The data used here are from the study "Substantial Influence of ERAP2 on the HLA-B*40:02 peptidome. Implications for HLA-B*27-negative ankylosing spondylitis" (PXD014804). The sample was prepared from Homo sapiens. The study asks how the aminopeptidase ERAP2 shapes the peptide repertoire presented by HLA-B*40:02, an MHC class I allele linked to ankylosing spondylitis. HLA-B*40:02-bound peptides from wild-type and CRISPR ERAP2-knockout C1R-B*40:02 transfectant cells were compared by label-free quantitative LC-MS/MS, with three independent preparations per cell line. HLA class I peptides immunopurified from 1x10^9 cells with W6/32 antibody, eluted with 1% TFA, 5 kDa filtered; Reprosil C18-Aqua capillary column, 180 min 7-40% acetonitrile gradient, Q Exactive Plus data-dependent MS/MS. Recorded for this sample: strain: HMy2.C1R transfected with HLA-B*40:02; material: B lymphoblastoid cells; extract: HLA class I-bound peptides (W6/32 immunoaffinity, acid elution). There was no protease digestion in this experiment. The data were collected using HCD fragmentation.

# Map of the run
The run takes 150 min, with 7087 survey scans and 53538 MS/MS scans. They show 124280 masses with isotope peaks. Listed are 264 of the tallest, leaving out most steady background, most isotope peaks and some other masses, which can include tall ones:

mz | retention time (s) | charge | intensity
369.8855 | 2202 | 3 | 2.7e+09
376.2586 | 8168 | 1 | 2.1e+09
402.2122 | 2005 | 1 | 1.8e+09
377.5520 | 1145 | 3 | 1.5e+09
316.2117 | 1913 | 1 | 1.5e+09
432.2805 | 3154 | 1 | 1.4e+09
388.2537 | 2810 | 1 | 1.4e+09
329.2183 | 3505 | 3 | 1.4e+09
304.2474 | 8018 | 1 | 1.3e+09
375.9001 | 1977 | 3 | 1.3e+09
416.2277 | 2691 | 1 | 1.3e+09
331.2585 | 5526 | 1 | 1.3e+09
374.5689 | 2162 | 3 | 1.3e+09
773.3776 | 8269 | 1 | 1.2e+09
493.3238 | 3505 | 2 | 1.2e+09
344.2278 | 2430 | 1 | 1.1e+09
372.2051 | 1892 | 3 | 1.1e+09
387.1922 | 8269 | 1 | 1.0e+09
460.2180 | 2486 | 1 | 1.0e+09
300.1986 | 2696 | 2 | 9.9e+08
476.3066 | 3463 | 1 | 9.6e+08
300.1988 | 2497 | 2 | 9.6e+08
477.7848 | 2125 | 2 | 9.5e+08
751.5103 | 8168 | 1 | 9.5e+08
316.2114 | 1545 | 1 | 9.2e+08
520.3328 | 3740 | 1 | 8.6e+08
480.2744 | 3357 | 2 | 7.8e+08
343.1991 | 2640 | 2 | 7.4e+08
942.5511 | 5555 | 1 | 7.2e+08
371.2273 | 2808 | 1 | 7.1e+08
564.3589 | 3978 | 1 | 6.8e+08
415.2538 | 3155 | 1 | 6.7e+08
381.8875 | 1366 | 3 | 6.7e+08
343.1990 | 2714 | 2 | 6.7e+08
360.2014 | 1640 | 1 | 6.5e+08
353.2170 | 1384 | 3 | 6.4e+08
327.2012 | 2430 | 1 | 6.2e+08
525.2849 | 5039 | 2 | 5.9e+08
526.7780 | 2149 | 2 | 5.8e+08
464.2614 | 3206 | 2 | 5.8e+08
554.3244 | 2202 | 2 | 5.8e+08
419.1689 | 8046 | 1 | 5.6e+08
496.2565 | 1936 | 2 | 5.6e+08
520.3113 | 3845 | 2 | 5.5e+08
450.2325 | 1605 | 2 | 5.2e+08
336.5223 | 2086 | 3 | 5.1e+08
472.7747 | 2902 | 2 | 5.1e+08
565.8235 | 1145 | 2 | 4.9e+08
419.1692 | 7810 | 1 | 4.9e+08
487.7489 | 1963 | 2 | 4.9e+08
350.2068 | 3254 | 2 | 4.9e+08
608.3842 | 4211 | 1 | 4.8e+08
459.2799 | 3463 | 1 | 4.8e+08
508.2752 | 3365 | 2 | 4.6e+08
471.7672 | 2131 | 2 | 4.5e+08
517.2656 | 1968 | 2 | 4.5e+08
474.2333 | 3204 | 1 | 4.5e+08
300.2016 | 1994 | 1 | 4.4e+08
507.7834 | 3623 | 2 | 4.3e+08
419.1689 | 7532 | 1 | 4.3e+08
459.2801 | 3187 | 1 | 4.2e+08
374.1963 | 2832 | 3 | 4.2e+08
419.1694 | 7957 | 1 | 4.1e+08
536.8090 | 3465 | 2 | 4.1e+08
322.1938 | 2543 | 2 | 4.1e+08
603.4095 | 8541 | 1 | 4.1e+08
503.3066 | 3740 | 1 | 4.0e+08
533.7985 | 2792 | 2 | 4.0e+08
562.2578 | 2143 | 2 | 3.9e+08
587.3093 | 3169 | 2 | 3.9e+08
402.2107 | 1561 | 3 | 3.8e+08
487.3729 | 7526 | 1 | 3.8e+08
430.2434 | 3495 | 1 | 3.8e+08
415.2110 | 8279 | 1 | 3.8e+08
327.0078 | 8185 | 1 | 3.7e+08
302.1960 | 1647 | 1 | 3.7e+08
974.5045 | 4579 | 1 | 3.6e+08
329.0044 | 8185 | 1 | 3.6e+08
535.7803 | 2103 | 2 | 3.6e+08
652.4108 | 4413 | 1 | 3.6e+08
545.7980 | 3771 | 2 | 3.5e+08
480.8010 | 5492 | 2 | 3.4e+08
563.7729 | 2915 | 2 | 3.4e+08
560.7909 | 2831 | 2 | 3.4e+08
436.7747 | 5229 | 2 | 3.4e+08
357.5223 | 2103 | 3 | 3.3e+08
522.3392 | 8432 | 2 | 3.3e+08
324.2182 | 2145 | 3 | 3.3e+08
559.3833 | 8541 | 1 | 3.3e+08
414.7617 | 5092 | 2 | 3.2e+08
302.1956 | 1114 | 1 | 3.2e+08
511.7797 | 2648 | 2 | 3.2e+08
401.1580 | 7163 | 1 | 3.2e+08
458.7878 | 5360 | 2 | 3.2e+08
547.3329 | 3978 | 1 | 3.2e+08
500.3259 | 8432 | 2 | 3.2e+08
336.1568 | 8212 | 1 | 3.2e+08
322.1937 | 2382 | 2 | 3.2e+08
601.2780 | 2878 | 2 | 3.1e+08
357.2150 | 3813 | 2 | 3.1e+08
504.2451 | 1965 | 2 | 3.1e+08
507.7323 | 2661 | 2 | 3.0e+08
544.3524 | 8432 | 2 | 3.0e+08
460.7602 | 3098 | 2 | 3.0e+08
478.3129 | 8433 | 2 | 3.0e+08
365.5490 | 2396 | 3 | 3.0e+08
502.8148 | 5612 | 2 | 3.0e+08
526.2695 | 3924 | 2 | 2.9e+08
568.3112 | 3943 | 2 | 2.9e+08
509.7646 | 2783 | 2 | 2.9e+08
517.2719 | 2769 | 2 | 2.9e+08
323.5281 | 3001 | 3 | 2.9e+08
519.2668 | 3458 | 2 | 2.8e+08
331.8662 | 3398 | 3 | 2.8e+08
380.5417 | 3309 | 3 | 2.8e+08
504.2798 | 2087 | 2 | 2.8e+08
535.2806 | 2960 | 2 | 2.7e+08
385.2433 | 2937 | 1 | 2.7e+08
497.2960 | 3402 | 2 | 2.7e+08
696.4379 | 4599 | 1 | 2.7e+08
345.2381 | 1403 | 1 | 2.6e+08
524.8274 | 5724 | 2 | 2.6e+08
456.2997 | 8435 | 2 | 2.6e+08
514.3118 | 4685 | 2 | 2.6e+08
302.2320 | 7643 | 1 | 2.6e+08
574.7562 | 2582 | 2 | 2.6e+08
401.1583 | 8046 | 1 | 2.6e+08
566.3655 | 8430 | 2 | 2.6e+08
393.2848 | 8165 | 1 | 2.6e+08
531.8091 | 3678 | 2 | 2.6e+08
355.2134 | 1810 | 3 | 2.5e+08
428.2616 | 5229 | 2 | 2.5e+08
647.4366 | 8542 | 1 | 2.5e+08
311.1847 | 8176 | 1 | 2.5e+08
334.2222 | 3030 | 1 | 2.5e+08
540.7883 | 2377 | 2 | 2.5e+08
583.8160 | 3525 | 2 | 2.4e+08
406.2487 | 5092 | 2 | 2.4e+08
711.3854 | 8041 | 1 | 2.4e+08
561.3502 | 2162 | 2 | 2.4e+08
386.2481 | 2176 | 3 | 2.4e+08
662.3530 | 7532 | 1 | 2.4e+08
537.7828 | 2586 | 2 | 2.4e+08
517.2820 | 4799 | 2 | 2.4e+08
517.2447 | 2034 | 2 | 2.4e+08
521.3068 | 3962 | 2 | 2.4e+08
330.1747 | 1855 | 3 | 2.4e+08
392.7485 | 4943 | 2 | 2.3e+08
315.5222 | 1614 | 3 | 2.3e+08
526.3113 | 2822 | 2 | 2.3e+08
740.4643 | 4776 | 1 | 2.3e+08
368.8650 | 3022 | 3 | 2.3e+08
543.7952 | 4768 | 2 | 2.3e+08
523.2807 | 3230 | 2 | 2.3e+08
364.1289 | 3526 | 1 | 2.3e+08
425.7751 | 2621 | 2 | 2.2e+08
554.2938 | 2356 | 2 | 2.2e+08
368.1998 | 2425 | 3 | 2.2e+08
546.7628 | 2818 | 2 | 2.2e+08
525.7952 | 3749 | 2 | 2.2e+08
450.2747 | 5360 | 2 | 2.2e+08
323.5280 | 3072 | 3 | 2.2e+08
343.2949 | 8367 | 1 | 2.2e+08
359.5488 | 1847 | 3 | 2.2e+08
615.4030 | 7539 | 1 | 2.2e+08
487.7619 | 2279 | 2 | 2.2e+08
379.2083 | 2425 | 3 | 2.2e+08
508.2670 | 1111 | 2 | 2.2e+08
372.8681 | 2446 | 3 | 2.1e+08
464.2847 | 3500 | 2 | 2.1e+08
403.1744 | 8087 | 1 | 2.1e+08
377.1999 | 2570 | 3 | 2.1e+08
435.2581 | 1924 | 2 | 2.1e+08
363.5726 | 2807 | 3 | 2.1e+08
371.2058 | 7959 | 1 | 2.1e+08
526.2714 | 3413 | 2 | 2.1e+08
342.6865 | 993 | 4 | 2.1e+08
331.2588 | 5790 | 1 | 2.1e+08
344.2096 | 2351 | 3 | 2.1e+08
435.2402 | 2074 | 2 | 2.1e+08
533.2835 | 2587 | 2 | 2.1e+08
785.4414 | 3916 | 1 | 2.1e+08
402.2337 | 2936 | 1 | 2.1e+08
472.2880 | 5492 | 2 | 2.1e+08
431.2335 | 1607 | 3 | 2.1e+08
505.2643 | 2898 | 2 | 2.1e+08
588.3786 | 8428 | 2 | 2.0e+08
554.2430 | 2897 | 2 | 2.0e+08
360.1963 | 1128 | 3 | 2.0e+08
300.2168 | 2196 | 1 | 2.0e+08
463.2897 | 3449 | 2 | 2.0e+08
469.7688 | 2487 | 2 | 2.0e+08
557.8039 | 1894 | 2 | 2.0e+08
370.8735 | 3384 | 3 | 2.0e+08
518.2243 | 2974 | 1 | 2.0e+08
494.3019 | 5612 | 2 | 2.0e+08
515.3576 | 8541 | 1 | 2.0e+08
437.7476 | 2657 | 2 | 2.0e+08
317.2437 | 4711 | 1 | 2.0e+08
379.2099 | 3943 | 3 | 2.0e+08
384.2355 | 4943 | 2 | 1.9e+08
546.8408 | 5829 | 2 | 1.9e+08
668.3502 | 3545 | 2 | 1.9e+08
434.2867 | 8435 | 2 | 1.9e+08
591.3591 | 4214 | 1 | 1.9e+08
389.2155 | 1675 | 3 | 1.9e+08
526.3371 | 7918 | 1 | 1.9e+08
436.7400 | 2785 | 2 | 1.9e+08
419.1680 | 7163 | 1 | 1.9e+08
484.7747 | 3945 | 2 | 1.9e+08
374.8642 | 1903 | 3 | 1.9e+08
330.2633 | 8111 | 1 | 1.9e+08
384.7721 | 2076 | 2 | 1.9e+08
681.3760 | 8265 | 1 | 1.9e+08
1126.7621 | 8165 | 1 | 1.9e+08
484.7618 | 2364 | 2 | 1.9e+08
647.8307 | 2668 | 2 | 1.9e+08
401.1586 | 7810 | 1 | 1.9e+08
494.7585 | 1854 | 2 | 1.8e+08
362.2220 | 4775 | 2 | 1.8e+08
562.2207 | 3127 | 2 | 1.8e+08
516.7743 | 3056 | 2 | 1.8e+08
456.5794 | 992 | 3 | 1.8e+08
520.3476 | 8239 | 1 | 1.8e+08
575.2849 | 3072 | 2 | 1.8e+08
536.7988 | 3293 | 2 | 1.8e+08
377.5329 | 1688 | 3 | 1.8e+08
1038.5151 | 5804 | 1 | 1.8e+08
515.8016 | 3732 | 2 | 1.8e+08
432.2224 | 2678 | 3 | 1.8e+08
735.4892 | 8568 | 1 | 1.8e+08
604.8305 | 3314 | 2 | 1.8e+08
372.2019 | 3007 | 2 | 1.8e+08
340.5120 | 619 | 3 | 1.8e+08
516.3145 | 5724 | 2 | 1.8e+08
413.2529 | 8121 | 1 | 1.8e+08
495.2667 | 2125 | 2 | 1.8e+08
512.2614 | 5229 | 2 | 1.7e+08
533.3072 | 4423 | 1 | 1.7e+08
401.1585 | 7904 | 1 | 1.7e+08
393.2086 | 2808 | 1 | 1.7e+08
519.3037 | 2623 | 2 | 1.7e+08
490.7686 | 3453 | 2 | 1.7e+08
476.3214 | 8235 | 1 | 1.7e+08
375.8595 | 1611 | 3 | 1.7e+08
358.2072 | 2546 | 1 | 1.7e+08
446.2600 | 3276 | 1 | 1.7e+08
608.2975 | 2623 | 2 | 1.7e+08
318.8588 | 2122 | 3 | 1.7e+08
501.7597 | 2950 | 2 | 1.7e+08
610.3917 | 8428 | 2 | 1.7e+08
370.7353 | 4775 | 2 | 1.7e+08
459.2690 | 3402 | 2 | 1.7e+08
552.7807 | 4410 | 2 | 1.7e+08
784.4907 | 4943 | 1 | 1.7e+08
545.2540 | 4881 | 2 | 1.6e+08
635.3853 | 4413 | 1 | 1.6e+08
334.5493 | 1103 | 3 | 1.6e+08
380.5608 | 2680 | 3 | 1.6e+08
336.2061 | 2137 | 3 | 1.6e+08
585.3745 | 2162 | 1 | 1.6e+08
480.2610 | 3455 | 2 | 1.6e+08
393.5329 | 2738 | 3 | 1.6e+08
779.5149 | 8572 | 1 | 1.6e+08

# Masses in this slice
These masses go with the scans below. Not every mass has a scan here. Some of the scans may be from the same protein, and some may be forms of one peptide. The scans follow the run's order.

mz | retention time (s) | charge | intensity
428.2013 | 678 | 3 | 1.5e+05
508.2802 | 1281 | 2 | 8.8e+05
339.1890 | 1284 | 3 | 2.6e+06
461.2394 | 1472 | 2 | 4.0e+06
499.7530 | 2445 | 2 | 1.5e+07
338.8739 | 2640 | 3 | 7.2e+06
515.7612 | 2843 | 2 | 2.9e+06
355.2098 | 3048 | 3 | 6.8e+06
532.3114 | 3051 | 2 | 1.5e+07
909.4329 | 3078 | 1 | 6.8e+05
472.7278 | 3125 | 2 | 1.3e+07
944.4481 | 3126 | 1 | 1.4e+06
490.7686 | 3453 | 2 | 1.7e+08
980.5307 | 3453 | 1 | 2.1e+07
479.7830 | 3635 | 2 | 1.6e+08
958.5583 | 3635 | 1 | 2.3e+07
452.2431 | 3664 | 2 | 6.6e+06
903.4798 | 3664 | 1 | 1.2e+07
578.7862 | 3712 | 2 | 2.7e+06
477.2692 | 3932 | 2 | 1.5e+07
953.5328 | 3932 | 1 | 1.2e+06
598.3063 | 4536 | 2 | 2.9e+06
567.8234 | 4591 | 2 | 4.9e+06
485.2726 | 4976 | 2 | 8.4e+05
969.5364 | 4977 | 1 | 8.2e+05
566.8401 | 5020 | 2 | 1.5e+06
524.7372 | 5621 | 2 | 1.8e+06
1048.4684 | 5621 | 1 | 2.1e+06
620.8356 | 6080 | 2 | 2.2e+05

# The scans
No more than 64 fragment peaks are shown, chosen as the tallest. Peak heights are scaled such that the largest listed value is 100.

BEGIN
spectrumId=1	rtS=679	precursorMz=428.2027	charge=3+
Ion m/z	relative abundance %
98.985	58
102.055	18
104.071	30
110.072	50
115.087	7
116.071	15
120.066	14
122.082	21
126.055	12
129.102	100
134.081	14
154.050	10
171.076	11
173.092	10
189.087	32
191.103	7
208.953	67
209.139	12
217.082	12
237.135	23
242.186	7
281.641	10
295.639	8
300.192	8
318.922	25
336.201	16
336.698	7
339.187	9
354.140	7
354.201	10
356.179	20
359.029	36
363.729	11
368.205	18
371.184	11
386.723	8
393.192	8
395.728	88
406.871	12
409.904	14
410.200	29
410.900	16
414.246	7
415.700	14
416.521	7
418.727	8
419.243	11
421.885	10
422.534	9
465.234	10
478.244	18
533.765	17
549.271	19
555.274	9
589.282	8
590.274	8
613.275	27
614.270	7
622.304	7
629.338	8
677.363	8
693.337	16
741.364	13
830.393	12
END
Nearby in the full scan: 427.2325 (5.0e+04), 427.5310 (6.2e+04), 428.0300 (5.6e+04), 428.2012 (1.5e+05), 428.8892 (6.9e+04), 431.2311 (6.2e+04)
Best hit: SEHVHSQGRVM[Oxidation], 0.99
Fragment assignments:
102.055,imm(E)
110.072,imm(H)
189.087,a2
217.082,b2
295.639,b5++
354.140,b3
356.179,y9+++
406.871,precursor-CH4SO+++
414.246,y4-CH4SO
415.700,y7++
422.534,precursor-NH3+++
465.234,y8++
478.244,y4
533.765,y9++
589.282,y5-NH3
590.274,b5
629.338,y6-CH4SO
693.337,y6
830.393,y7

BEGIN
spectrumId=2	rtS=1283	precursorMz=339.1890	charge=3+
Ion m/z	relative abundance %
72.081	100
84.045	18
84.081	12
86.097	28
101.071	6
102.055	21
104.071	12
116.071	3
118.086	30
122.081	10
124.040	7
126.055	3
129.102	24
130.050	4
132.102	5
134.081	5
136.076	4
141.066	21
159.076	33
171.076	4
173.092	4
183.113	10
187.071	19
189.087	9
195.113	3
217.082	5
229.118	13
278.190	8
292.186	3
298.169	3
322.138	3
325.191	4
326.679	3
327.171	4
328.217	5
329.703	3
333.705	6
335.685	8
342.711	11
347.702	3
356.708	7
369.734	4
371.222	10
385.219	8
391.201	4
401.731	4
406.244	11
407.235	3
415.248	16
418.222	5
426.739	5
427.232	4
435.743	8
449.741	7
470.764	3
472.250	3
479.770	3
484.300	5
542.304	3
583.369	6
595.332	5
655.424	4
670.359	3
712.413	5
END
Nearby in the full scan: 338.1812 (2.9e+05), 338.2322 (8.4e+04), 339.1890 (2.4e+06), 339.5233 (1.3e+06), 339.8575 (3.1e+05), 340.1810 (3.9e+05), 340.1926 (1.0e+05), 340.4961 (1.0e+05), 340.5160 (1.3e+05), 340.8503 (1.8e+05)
Best hit: GEARKQVEV, 0.99
Fragment assignments:
72.081,imm(V)
84.045,imm(E-H2O)
84.081,imm(K-NH3)
101.071,imm(Q)
102.055,imm(E)
118.086,y1
159.076,a2
187.071,b2
229.118,y2-H2O
326.679,b6-H2O++
327.171,b6-NH3++
335.685,b6++
385.219,b7++
406.244,y7-H2O++
415.248,y7++
449.741,b8++
470.764,y8-H2O++
479.770,y8++
484.300,internal ARKQ
542.304,b5
670.359,b6

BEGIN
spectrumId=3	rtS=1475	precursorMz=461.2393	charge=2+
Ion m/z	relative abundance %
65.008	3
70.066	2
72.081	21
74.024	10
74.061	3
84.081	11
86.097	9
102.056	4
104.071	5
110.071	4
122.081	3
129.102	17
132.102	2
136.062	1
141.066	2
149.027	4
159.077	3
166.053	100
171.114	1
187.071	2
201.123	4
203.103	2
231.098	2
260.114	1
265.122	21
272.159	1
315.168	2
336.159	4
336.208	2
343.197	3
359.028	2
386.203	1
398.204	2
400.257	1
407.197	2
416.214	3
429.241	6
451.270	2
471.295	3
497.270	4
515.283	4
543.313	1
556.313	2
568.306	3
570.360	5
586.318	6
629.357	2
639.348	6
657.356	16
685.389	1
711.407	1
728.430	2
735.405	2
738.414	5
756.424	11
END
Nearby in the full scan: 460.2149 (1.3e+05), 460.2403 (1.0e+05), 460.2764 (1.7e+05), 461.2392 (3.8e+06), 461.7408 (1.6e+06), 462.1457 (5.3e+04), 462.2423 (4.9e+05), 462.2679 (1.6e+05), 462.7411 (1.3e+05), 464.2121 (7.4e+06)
Best hit: GEKTVAAVM[Oxidation], 0.99
Fragment assignments:
72.081,imm(V)
74.061,imm(T)
84.081,imm(K-NH3)
102.056,imm(E)
159.077,a2
166.053,y1
171.114,internal VA
187.071,b2
201.123,y2-CH4SO
265.122,y2
272.159,y3-CH4SO
315.168,b3
336.159,y3
343.197,y4-CH4SO
398.204,b4-H2O
400.257,internal KTVA
407.197,y4
416.214,b4
429.241,precursor-CH4SO++
497.270,b5-H2O
515.283,b5
543.313,y6-CH4SO
568.306,b6-H2O
586.318,b6
639.348,b7-H2O
657.356,b7
728.430,a8
735.405,y7
738.414,b8-H2O
756.424,b8

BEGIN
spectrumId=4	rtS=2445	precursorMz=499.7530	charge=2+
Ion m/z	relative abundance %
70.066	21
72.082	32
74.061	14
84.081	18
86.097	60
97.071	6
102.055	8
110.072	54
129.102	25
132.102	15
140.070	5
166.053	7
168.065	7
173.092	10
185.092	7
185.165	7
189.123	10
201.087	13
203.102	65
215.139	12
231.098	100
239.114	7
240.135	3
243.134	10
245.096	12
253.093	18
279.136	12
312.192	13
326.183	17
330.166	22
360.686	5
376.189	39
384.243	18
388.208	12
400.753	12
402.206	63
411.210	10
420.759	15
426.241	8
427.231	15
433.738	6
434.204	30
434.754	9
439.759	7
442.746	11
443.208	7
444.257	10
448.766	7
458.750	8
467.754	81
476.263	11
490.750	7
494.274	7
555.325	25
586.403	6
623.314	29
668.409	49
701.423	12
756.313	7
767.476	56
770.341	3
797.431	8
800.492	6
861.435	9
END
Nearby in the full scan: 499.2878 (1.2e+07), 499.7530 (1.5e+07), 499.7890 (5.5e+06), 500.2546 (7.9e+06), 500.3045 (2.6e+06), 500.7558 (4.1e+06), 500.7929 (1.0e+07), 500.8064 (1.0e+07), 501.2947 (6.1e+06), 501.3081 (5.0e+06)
Best hit: HDKIEPM[Oxidation]L, 0.99
Fragment assignments:
70.066,imm(P)
84.081,imm(K-NH3)
86.097,imm(L/I)
102.055,imm(E)
110.072,imm(H)
132.102,y1
215.139,y2-CH4SO
253.093,b2
279.136,y2
312.192,y3-CH4SO
360.686,b6++
376.189,y3
434.204,b7++
467.754,precursor-CH4SO++
476.263,b4-H2O
490.750,precursor-H2O++
494.274,b4
623.314,b5
861.435,y7
Probable second peptide in the scan: TEVLKTHGL, charge 2, m/z 499.29; its peaks: y2 189.123, b2 231.098, y3 326.183, b3 330.166, y4 427.231, y5 555.325, y6 668.409, y7 767.476

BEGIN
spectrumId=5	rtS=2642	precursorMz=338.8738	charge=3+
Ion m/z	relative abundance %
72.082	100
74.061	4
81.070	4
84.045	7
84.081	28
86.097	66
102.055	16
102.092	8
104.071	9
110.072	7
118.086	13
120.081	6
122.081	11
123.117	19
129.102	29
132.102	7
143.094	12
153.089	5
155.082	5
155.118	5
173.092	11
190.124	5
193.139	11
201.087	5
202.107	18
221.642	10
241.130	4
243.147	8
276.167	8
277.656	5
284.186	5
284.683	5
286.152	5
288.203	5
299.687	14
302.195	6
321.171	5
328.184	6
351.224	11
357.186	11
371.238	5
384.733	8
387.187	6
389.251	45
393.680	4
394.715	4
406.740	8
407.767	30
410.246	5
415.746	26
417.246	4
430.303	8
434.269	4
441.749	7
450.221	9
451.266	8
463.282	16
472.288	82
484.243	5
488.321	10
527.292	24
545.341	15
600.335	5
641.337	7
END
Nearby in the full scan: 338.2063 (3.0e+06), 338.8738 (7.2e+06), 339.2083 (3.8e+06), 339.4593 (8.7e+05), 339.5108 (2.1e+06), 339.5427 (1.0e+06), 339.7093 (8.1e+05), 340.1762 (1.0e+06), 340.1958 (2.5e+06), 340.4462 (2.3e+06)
Best hit: AERLGVTRL, 0.99
Fragment assignments:
72.082,imm(V)
74.061,imm(T)
84.045,imm(E-H2O)
86.097,imm(L/I)
102.055,imm(E)
132.102,y1
173.092,a2
201.087,b2
286.152,internal ER
288.203,y2
357.186,b3
371.238,y3-H2O
389.251,y3
407.767,y7++
463.282,y8-H2O++
472.288,y8++
488.321,y4
527.292,b5
545.341,y5

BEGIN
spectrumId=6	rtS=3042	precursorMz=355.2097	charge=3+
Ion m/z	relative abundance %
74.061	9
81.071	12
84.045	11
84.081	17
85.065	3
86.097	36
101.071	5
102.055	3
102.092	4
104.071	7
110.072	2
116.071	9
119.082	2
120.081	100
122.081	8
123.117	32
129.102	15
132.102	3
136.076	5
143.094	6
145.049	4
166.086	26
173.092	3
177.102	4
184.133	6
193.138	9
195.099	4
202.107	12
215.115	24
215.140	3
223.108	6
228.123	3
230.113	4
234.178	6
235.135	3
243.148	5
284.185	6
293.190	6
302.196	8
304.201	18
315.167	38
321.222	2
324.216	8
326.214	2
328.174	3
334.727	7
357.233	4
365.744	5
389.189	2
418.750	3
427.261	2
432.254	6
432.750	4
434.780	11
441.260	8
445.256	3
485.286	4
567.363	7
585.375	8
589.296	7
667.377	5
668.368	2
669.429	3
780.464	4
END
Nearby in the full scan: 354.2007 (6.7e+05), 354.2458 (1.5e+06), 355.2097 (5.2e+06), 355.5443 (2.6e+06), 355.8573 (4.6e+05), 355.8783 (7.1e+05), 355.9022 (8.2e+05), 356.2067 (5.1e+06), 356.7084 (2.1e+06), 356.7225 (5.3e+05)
Best hit: KEKLLTQGF, 0.90
Fragment assignments:
74.061,imm(T)
84.045,imm(E-H2O)
84.081,imm(K-NH3)
86.097,imm(L/I)
101.071,imm(Q)
102.055,imm(E)
120.081,imm(F)
166.086,y1
223.108,y2
357.233,b6++
441.260,b8-NH3++

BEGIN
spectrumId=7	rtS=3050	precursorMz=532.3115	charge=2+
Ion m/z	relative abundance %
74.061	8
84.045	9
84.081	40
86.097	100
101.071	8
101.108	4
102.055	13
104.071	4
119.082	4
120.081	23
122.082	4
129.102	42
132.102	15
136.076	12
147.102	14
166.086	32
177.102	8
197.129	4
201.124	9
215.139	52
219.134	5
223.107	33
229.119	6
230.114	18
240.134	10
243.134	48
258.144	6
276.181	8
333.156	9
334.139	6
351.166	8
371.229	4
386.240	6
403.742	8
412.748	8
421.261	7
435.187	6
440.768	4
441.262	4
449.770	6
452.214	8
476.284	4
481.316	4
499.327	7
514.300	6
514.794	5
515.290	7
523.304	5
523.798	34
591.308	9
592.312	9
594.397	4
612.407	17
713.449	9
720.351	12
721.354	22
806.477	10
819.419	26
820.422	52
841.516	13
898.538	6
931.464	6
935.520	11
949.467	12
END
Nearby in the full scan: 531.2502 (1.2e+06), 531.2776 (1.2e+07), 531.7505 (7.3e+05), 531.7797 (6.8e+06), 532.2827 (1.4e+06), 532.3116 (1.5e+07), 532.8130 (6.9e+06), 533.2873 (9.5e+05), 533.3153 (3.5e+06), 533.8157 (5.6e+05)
Best hit: KEKLLTQGF, 0.99
Fragment assignments:
74.061,imm(T)
84.045,imm(E-H2O)
84.081,imm(K-NH3)
86.097,imm(L/I)
101.071,imm(Q)
101.108,a1
102.055,imm(E)
120.081,imm(F)
166.086,y1
197.129,internal LT-H2O
215.139,internal LT
223.107,y2
230.114,internal TQ
240.134,b2-H2O
258.144,b2
333.156,y3-H2O
334.139,y3-NH3
351.166,y3
371.229,internal EKL
386.240,b3
403.742,y7++
412.748,b7-NH3++
421.261,b7++
435.187,y4-NH3
440.768,b8-H2O++
441.262,b8-NH3++
449.770,b8++
452.214,y4
481.316,b4-H2O
499.327,b4
523.304,precursor-H2O++
523.798,precursor-NH3++
594.397,b5-H2O
612.407,b5
713.449,b6
806.477,y7
841.516,b7
898.538,b8
935.520,y8

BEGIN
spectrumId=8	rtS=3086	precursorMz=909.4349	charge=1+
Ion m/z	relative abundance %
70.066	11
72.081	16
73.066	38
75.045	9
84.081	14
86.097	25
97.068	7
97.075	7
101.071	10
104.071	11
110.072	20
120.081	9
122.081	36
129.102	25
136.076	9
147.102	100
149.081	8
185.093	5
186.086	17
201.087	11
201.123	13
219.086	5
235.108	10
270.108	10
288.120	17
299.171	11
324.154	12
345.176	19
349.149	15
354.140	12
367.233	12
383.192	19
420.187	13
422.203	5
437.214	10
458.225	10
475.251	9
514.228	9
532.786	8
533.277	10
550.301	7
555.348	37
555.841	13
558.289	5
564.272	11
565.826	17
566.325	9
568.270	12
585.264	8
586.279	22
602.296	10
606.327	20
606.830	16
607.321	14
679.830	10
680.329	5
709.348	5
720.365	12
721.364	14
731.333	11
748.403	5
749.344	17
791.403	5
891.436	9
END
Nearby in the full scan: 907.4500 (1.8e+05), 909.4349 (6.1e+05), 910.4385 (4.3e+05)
Best hit: AESLGQYAA, 0.99
Fragment assignments:
86.097,imm(L/I)
101.071,imm(Q)
136.076,imm(Y)
201.087,b2
288.120,b3
324.154,y3
383.192,b4-H2O
458.225,b5
558.289,a6
568.270,b6-H2O
586.279,b6
709.348,y7
731.333,b7-H2O
749.344,b7

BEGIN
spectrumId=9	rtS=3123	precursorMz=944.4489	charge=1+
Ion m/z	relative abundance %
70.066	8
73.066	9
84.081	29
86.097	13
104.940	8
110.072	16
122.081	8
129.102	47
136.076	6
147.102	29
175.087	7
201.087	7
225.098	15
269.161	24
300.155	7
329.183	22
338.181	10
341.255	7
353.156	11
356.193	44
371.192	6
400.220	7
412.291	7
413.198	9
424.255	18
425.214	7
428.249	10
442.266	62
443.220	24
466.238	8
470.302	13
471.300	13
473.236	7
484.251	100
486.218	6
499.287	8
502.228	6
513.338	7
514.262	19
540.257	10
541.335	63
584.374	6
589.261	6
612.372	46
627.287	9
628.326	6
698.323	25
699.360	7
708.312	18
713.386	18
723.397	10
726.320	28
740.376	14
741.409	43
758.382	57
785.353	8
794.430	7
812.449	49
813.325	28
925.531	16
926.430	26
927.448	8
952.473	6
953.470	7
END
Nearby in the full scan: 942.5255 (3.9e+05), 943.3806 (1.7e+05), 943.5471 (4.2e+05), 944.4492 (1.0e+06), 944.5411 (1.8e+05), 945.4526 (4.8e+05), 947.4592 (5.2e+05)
Best hit: GEPFASHSL, 0.99
Fragment assignments:
70.066,imm(P)
86.097,imm(L/I)
110.072,imm(H)
338.181,y3-H2O
356.193,y3
425.214,y4-H2O
443.220,y4
502.228,b5
514.262,y5
540.257,internal PFASH
589.261,b6
627.287,internal PFASHS
698.323,a7
708.312,b7-H2O
726.320,b7
740.376,y7-H2O
758.382,y7
926.430,precursor-H2O

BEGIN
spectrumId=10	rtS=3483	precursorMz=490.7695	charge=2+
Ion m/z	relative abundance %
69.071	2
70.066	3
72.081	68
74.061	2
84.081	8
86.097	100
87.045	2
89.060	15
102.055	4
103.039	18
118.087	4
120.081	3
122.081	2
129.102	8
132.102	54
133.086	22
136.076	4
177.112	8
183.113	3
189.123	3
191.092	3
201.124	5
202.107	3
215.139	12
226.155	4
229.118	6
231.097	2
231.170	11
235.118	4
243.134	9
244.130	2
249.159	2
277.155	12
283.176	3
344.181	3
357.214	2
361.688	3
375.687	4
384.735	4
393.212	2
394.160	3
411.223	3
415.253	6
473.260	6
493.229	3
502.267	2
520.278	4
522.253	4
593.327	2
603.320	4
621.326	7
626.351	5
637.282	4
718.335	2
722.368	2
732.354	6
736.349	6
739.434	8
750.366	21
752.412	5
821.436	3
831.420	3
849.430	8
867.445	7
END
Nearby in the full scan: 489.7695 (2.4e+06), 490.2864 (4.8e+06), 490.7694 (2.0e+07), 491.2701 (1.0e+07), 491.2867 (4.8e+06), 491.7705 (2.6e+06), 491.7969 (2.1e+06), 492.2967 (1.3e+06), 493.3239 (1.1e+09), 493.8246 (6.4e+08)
Best hit: IDKYTEVL, 0.99
Fragment assignments:
72.081,imm(V)
74.061,imm(T)
84.081,imm(K-NH3)
86.097,imm(L/I)
102.055,imm(E)
132.102,y1
136.076,imm(Y)
201.124,a2
229.118,b2
231.097,internal TE
231.170,y2
244.130,internal DK
357.214,b3
375.687,b6++
393.212,internal KYT
394.160,internal YTE
493.229,internal YTEV
502.267,b4-H2O
520.278,b4
522.253,internal KYTE
593.327,a5
603.320,b5-H2O
621.326,b5
722.368,a6
732.354,b6-H2O
750.366,b6
752.412,y6
821.436,a7
831.420,b7-H2O
849.430,b7
867.445,y7

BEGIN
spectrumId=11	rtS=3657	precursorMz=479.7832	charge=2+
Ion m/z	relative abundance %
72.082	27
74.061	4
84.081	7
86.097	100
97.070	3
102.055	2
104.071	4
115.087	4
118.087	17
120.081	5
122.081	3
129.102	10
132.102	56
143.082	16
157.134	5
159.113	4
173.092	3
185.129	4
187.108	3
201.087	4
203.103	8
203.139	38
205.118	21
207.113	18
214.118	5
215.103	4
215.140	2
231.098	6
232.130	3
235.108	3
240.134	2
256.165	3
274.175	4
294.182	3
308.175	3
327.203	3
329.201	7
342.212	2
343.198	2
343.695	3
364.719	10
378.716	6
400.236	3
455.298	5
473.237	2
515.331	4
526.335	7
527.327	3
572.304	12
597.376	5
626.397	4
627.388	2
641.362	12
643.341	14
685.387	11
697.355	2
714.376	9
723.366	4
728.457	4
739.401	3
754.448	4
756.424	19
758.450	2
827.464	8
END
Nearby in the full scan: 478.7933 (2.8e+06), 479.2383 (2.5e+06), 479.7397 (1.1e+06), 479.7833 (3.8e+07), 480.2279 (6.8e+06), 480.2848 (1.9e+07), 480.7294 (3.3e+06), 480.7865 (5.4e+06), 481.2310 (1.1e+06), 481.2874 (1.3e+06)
Best hit: TEKNVIAAL, 0.99
Fragment assignments:
72.082,imm(V)
74.061,a1
84.081,imm(K-NH3)
86.097,imm(L/I)
102.055,imm(E)
115.087,internal AA-CO
132.102,y1
143.082,internal AA
185.129,y2-H2O
203.103,a2
203.139,y2
214.118,internal NV
231.098,b2
256.165,y3-H2O
274.175,y3
327.203,internal NVI
342.212,internal KNV
343.198,b6++
378.716,b7++
455.298,internal KNVI
473.237,b4
572.304,b5
685.387,b6
739.401,b7-NH3
756.424,b7
827.464,b8

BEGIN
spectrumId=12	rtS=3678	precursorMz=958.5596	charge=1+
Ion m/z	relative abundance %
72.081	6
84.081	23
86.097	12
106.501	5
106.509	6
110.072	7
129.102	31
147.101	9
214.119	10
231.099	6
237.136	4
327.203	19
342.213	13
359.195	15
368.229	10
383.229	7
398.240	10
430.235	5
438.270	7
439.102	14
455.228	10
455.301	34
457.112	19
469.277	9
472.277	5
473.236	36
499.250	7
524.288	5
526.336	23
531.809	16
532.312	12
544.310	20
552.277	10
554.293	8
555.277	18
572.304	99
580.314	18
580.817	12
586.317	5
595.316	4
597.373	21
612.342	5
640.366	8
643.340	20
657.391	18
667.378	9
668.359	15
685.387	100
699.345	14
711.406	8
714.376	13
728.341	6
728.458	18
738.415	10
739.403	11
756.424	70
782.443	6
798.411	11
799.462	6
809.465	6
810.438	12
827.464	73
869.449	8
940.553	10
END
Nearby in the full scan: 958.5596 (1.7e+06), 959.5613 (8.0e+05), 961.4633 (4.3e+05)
The same neutral mass as scan 11, in a different charge state and at about the same time. The peaks in common include scan 11's b2, b4, b5, b6, b7 and b8.
Best hit: TEKNVIAAL, 0.99
Fragment assignments:
72.081,imm(V)
84.081,imm(K-NH3)
86.097,imm(L/I)
214.119,internal NV
231.099,b2
327.203,internal NVI
342.213,internal KNV
359.195,b3
398.240,internal NVIA
455.228,b4-H2O
455.301,internal KNVI
473.236,b4
544.310,a5
554.293,b5-H2O
555.277,b5-NH3
572.304,b5
657.391,a6
667.378,b6-H2O
668.359,b6-NH3
685.387,b6
728.458,y7
738.415,b7-H2O
739.403,b7-NH3
756.424,b7
810.438,b8-NH3
827.464,b8
940.553,precursor-H2O

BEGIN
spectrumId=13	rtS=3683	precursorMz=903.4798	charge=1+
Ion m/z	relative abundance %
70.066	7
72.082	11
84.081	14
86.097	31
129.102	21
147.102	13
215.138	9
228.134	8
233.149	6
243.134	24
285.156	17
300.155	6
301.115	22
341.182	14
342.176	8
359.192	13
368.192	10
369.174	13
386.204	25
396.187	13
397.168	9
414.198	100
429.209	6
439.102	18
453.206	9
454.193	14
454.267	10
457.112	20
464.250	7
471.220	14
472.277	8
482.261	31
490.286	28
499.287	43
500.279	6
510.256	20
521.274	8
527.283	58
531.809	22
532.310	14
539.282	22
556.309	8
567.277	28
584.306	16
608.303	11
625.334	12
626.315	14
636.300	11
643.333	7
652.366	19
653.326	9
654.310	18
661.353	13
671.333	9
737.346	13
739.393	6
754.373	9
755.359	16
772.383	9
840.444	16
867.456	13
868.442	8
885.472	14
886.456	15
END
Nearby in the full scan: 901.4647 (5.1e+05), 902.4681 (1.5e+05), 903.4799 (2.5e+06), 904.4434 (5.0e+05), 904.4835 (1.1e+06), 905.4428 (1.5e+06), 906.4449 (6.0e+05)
Best hit: LENGKETL, 0.95
Fragment assignments:
84.081,imm(K-NH3)
86.097,imm(L/I)
215.138,a2
233.149,y2
243.134,b2
301.115,internal ENG
341.182,internal KET-H2O
359.192,internal KET
386.204,a4
396.187,b4-H2O
397.168,b4-NH3
414.198,b4
429.209,internal ENGK
472.277,y4-H2O
490.286,y4
643.333,y6-H2O
653.326,b6-H2O
654.310,b6-NH3
661.353,y6
671.333,b6
754.373,b7-H2O
755.359,b7-NH3
772.383,b7
885.472,precursor-H2O
886.456,precursor-NH3

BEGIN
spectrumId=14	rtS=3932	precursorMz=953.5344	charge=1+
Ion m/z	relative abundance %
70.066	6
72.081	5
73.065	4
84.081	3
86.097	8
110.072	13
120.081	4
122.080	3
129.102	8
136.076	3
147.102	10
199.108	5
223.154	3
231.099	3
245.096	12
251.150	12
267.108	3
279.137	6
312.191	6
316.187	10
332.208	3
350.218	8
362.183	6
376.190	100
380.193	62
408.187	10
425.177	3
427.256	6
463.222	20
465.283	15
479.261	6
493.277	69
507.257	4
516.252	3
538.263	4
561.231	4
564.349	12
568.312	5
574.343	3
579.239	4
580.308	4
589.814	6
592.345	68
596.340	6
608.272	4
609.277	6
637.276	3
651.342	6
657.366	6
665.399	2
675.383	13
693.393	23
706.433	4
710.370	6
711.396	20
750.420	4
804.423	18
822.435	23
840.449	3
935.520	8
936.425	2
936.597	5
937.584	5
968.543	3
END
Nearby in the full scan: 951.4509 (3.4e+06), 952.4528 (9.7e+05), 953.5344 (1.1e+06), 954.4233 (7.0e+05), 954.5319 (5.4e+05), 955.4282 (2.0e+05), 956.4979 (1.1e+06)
Best hit: LEHLVTEL, 0.99
Fragment assignments:
72.081,imm(V)
86.097,imm(L/I)
110.072,imm(H)
223.154,internal HL-CO
231.099,internal TE
251.150,internal HL
267.108,internal EH
350.218,internal HLV
380.193,b3
465.283,a4
479.261,internal EHLV
493.277,b4
564.349,a5
574.343,y5
592.345,b5
665.399,a6
675.383,b6-H2O
693.393,b6
711.396,y6
804.423,b7-H2O
822.435,b7
840.449,y7
935.520,precursor-H2O

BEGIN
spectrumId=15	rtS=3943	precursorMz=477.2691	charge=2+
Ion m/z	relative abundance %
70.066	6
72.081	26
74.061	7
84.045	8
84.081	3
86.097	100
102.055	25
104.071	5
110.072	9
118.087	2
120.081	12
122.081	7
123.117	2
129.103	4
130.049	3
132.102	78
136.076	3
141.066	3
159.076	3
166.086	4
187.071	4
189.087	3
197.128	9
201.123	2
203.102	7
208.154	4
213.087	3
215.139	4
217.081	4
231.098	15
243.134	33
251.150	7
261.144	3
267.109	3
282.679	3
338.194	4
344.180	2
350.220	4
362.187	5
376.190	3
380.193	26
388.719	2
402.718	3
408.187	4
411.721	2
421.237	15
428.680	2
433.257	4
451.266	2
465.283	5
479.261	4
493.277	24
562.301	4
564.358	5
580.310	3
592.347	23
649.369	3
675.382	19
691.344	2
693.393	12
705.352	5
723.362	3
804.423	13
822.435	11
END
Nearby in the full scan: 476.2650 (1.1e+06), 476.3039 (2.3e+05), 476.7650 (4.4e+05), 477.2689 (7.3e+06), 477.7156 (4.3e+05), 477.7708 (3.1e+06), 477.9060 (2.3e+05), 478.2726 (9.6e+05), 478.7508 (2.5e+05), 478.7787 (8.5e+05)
Best hit: HELISLEI, 0.80; LEHLVTEL, 0.10
More than one sequence is compatible with the scan.
Fragment assignments (top candidate):
84.045,imm(E-H2O)
86.097,imm(L/I)
102.055,imm(E)
110.072,imm(H)
132.102,y1
201.123,internal IS
243.134,y2-H2O
261.144,y2
267.109,b2
338.194,b6-H2O++
380.193,b3
402.718,b7-H2O++
411.721,b7++
465.283,a4
493.277,b4
562.301,b5-H2O
580.310,b5
675.382,b6-H2O
693.393,b6
804.423,b7-H2O
822.435,b7

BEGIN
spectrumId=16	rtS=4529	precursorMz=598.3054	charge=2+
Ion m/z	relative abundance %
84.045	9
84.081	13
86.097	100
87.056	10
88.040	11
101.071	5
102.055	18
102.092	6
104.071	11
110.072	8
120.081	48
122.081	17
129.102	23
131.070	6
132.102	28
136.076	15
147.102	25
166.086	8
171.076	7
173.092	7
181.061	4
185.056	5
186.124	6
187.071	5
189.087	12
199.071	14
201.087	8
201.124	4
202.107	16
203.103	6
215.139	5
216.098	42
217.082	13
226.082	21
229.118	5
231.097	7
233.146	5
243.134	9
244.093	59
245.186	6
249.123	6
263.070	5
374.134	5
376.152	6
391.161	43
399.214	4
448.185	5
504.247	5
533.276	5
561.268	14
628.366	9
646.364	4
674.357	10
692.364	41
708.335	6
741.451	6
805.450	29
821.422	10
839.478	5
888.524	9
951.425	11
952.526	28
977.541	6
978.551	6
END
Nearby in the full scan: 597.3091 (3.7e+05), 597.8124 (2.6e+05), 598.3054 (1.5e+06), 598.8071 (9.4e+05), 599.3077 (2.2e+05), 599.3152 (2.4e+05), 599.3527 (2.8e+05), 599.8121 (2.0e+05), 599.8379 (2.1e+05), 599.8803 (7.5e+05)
Best hit: NEFLGKDM[Oxidation]LI, 0.99
Fragment assignments:
84.045,imm(E-H2O)
84.081,imm(K-NH3)
86.097,imm(L/I)
87.056,a1
88.040,imm(D)
102.055,imm(E)
120.081,imm(F)
132.102,y1
186.124,internal GK
216.098,a2
226.082,b2-H2O
244.093,b2
245.186,y2
263.070,internal DM[Oxidation]
374.134,b3-NH3
376.152,internal DM[Oxidation]L
391.161,b3
448.185,internal GKDM[Oxidation]
504.247,b4
533.276,a5
561.268,b5
628.366,y6-CH4SO
674.357,y6-H2O
692.364,y6
741.451,y7-CH4SO
805.450,y7
888.524,y8-CH4SO
951.425,b8
952.526,y8

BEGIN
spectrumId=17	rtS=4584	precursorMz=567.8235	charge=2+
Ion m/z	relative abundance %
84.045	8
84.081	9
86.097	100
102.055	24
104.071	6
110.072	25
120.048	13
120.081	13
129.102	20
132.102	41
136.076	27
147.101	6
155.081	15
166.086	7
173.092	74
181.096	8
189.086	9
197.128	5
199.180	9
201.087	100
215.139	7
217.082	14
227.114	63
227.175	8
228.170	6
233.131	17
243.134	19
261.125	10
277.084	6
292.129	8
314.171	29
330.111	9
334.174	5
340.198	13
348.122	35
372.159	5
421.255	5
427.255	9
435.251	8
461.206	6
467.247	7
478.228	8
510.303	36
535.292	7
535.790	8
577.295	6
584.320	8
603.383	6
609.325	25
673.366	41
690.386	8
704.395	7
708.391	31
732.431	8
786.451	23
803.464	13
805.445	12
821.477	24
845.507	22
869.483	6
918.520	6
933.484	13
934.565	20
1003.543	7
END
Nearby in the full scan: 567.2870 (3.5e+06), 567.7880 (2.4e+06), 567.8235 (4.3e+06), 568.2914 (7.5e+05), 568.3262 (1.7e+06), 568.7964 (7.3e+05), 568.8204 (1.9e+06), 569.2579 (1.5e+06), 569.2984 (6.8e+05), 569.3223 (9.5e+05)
Best hit: AELLVKGYEI, 0.99
Fragment assignments:
84.045,imm(E-H2O)
84.081,imm(K-NH3)
86.097,imm(L/I)
102.055,imm(E)
132.102,y1
136.076,imm(Y)
173.092,a2
199.180,internal LL-CO
201.087,b2
227.175,internal LL
228.170,internal VK
243.134,y2-H2O
314.171,b3
427.255,b4
478.228,internal KGYE
609.325,y5
690.386,y6-H2O
708.391,y6
803.464,y7-H2O
821.477,y7
934.565,y8
1003.543,b9
Probable second peptide in the scan: AEM[Oxidation]LYGLIHA, charge 2, m/z 567.29; its peaks: y2 227.114, y3 340.198, b3 348.122, b4 461.206, y5 510.303, y6 673.366, y7 786.451, y8 933.484

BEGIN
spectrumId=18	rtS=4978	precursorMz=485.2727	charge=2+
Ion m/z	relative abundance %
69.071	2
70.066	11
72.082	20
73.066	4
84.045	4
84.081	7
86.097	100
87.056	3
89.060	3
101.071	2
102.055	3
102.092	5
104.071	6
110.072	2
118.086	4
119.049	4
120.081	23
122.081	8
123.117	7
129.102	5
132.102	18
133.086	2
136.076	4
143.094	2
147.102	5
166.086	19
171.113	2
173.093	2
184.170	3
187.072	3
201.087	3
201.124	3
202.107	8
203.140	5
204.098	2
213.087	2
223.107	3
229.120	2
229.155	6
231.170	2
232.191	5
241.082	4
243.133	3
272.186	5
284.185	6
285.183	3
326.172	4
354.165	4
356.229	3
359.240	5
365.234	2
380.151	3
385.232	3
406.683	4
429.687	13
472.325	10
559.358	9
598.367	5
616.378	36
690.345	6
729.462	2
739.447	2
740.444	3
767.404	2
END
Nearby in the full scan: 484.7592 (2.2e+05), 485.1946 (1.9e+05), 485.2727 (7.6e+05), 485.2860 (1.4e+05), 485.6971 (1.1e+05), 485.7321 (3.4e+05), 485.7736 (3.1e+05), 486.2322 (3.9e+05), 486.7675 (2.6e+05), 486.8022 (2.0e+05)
Best hit: [Gln->pyro-Glu]-QEIGSLRAL, 0.99
Fragment assignments:
84.045,a1
86.097,imm(L/I)
101.071,imm(Q)
102.055,imm(E)
132.102,y1
171.113,internal IG
201.124,internal SL
203.140,y2
213.087,a2
241.082,b2
243.133,internal EI
326.172,a3
354.165,b3
356.229,y7-H2O++
359.240,y3
365.234,y7++
472.325,y4
559.358,y5
598.367,y6-H2O
616.378,y6
729.462,y7
767.404,b7

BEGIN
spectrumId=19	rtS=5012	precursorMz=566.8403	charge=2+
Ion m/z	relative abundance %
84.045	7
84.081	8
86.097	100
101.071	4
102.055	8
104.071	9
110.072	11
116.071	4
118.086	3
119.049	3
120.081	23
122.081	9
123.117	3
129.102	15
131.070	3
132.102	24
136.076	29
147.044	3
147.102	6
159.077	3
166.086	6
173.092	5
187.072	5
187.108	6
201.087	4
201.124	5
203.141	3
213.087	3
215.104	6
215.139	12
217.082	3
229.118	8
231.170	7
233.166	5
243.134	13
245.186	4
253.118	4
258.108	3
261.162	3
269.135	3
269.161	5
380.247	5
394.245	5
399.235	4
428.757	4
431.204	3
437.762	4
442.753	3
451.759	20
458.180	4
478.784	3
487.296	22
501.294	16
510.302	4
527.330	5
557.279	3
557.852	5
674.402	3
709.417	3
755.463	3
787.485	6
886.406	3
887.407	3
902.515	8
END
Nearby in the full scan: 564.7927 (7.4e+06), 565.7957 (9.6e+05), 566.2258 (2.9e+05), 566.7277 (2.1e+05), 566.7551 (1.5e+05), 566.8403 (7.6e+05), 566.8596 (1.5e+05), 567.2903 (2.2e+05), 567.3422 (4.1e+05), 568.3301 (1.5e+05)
Best hit: REIKFLDVL, 0.99
Fragment assignments:
84.045,imm(E-H2O)
84.081,imm(K-NH3)
86.097,imm(L/I)
102.055,imm(E)
120.081,imm(F)
132.102,y1
187.108,internal DV-CO
201.124,internal LD-CO
215.104,internal DV
215.139,internal EI-CO
229.118,internal LD
231.170,y2
233.166,internal FL-CO
243.134,internal EI
261.162,internal FL
394.245,b6++
399.235,b3
442.753,b7-H2O++
451.759,b7++
501.294,b8++
510.302,b4-NH3
527.330,b4
674.402,b5
787.485,b6
902.515,b7

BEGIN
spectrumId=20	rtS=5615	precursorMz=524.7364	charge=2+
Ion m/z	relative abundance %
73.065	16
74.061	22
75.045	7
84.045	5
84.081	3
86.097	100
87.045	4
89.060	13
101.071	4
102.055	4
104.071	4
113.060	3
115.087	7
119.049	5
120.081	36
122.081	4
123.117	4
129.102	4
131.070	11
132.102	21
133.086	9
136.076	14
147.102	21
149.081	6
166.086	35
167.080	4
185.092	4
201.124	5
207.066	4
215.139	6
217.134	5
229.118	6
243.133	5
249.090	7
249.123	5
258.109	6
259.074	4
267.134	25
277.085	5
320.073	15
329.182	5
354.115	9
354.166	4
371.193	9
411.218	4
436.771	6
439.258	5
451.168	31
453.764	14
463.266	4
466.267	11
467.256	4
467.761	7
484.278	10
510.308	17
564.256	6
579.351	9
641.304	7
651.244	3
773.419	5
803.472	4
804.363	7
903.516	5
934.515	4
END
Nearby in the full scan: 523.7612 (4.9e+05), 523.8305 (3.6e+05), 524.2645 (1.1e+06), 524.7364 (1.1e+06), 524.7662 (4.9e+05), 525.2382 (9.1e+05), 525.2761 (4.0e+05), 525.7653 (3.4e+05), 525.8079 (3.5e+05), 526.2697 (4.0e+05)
Best hit: TEM[Oxidation]GFSITF, 0.90
Fragment assignments:
74.061,a1
84.045,imm(E-H2O)
86.097,imm(L/I)
102.055,imm(E)
120.081,imm(F)
166.086,y1
249.123,y2-H2O
267.134,y2
467.256,y4
651.244,b6-H2O

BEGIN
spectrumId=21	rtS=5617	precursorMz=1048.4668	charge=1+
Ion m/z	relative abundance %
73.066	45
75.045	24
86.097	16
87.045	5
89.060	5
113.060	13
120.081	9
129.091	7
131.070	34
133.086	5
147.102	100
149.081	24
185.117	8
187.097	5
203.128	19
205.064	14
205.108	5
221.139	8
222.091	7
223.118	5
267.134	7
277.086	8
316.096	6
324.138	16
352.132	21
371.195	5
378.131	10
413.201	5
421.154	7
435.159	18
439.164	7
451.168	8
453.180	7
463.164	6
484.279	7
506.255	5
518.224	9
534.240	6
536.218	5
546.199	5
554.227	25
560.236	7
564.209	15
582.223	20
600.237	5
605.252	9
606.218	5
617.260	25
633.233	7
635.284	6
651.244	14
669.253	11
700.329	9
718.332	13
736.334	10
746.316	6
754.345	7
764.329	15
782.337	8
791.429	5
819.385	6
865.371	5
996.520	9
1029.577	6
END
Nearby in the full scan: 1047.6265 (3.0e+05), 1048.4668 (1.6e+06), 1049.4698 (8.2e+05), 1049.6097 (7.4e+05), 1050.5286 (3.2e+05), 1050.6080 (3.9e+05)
Best hit: TEM[Oxidation]GFSITF, 0.99
Fragment assignments:
86.097,imm(L/I)
120.081,imm(F)
267.134,y2
378.131,b3
435.159,b4
518.224,b5-CH4SO
554.227,a5
564.209,b5-H2O
582.223,b5
605.252,b6-CH4SO
651.244,b6-H2O
669.253,b6
754.345,a7
764.329,b7-H2O
782.337,b7
819.385,b8-CH4SO
865.371,b8-H2O

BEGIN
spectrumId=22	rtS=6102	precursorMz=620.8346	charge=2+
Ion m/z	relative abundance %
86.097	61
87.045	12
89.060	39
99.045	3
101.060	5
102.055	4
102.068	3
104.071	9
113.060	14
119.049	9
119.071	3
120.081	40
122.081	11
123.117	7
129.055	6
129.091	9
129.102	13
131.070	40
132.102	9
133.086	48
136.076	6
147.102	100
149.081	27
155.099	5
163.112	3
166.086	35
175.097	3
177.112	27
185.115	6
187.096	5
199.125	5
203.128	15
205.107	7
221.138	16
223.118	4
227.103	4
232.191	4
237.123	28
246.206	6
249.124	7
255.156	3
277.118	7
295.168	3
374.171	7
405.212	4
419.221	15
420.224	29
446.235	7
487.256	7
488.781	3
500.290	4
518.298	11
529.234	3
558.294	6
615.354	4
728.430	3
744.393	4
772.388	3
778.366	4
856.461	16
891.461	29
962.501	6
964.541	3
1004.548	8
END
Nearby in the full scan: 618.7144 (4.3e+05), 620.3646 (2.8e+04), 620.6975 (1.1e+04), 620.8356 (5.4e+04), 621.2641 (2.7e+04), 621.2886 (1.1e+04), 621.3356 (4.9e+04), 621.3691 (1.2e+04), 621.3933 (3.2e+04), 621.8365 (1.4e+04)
Best hit: FEKIPEFIAF, 0.99
Fragment assignments:
86.097,imm(L/I)
102.055,imm(E)
120.081,imm(F)
166.086,y1
237.123,y2
249.124,a2
277.118,b2
374.171,internal PEF
405.212,b3
446.235,b7++
487.256,internal IPEF
500.290,b4-H2O
518.298,b4
558.294,internal PEFIA
615.354,b5
744.393,b6
891.461,b7
964.541,y8
1004.548,b8

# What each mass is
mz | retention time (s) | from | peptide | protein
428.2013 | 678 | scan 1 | SEHVHSQGRVM[Oxidation] | EMC1
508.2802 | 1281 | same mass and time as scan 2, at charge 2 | GEARKQVEV | PSME2
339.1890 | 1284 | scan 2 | GEARKQVEV | PSME2
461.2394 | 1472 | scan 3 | GEKTVAAVM[Oxidation] | EMC1
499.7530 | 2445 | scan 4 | HDKIEPM[Oxidation]L | MACF1
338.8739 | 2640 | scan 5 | AERLGVTRL | MACF1
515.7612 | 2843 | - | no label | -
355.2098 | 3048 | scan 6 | KEKLLTQGF | SMARCA5 (or a close relative)
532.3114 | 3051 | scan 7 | KEKLLTQGF | SMARCA5 (or a close relative)
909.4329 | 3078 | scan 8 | AESLGQYAA | NAA25
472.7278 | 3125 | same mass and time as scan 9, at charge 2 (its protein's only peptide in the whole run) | GEPFASHSL | RBM41 (rests on one peptide)
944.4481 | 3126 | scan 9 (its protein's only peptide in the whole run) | GEPFASHSL | RBM41 (rests on one peptide)
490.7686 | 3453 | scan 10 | IDKYTEVL | RPL13A
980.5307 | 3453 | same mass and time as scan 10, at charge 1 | IDKYTEVL | RPL13A
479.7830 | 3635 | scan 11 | TEKNVIAAL | EMC1
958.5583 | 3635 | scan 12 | TEKNVIAAL | EMC1
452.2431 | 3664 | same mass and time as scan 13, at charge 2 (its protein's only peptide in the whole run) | LENGKETL | HLA-A (or a close relative) (rests on one peptide)
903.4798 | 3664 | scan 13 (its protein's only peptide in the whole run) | LENGKETL | HLA-A (or a close relative) (rests on one peptide)
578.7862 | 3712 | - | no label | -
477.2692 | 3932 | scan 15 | HELISLEI (uncertain) | -
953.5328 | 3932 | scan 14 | LEHLVTEL | MACF1
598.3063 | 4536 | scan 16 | NEFLGKDM[Oxidation]LI | MACF1
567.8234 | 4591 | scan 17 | AELLVKGYEI | MACF1
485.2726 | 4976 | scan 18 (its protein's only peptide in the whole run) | [Gln->pyro-Glu]-QEIGSLRAL | FBXL14 (rests on one peptide)
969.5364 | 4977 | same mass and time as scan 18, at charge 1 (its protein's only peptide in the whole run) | [Gln->pyro-Glu]-QEIGSLRAL | FBXL14 (rests on one peptide)
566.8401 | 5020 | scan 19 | REIKFLDVL | MACF1
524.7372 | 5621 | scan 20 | TEM[Oxidation]GFSITF | MACF1
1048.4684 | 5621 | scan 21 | TEM[Oxidation]GFSITF | MACF1
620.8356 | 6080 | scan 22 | FEKIPEFIAF | NAA25

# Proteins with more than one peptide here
- Scans 1, 3, 11 and 12: 3 peptides of ER membrane protein complex subunit 1 (EMC1, Q8N766). These scans cover residues 58-66, 328-336 and 716-726 of its 993 residues.
- Scans 4, 5, 14, 16, 17, 19, 20 and 21: 7 peptides of Microtubule-actin cross-linking factor 1, isoforms 1/2/3/4/5 (MACF1, Q9UPN3). These scans cover residues 262-270, 1169-1178, 2791-2800, 3036-3044, 4278-4285, 5897-5904 and 5995-6003 of its 7388 residues.
- Scans 8 and 22: 2 peptides of N-alpha-acetyltransferase 25, NatB auxiliary subunit (NAA25, Q14CX7). These scans cover residues 550-558 and 590-599 of its 972 residues.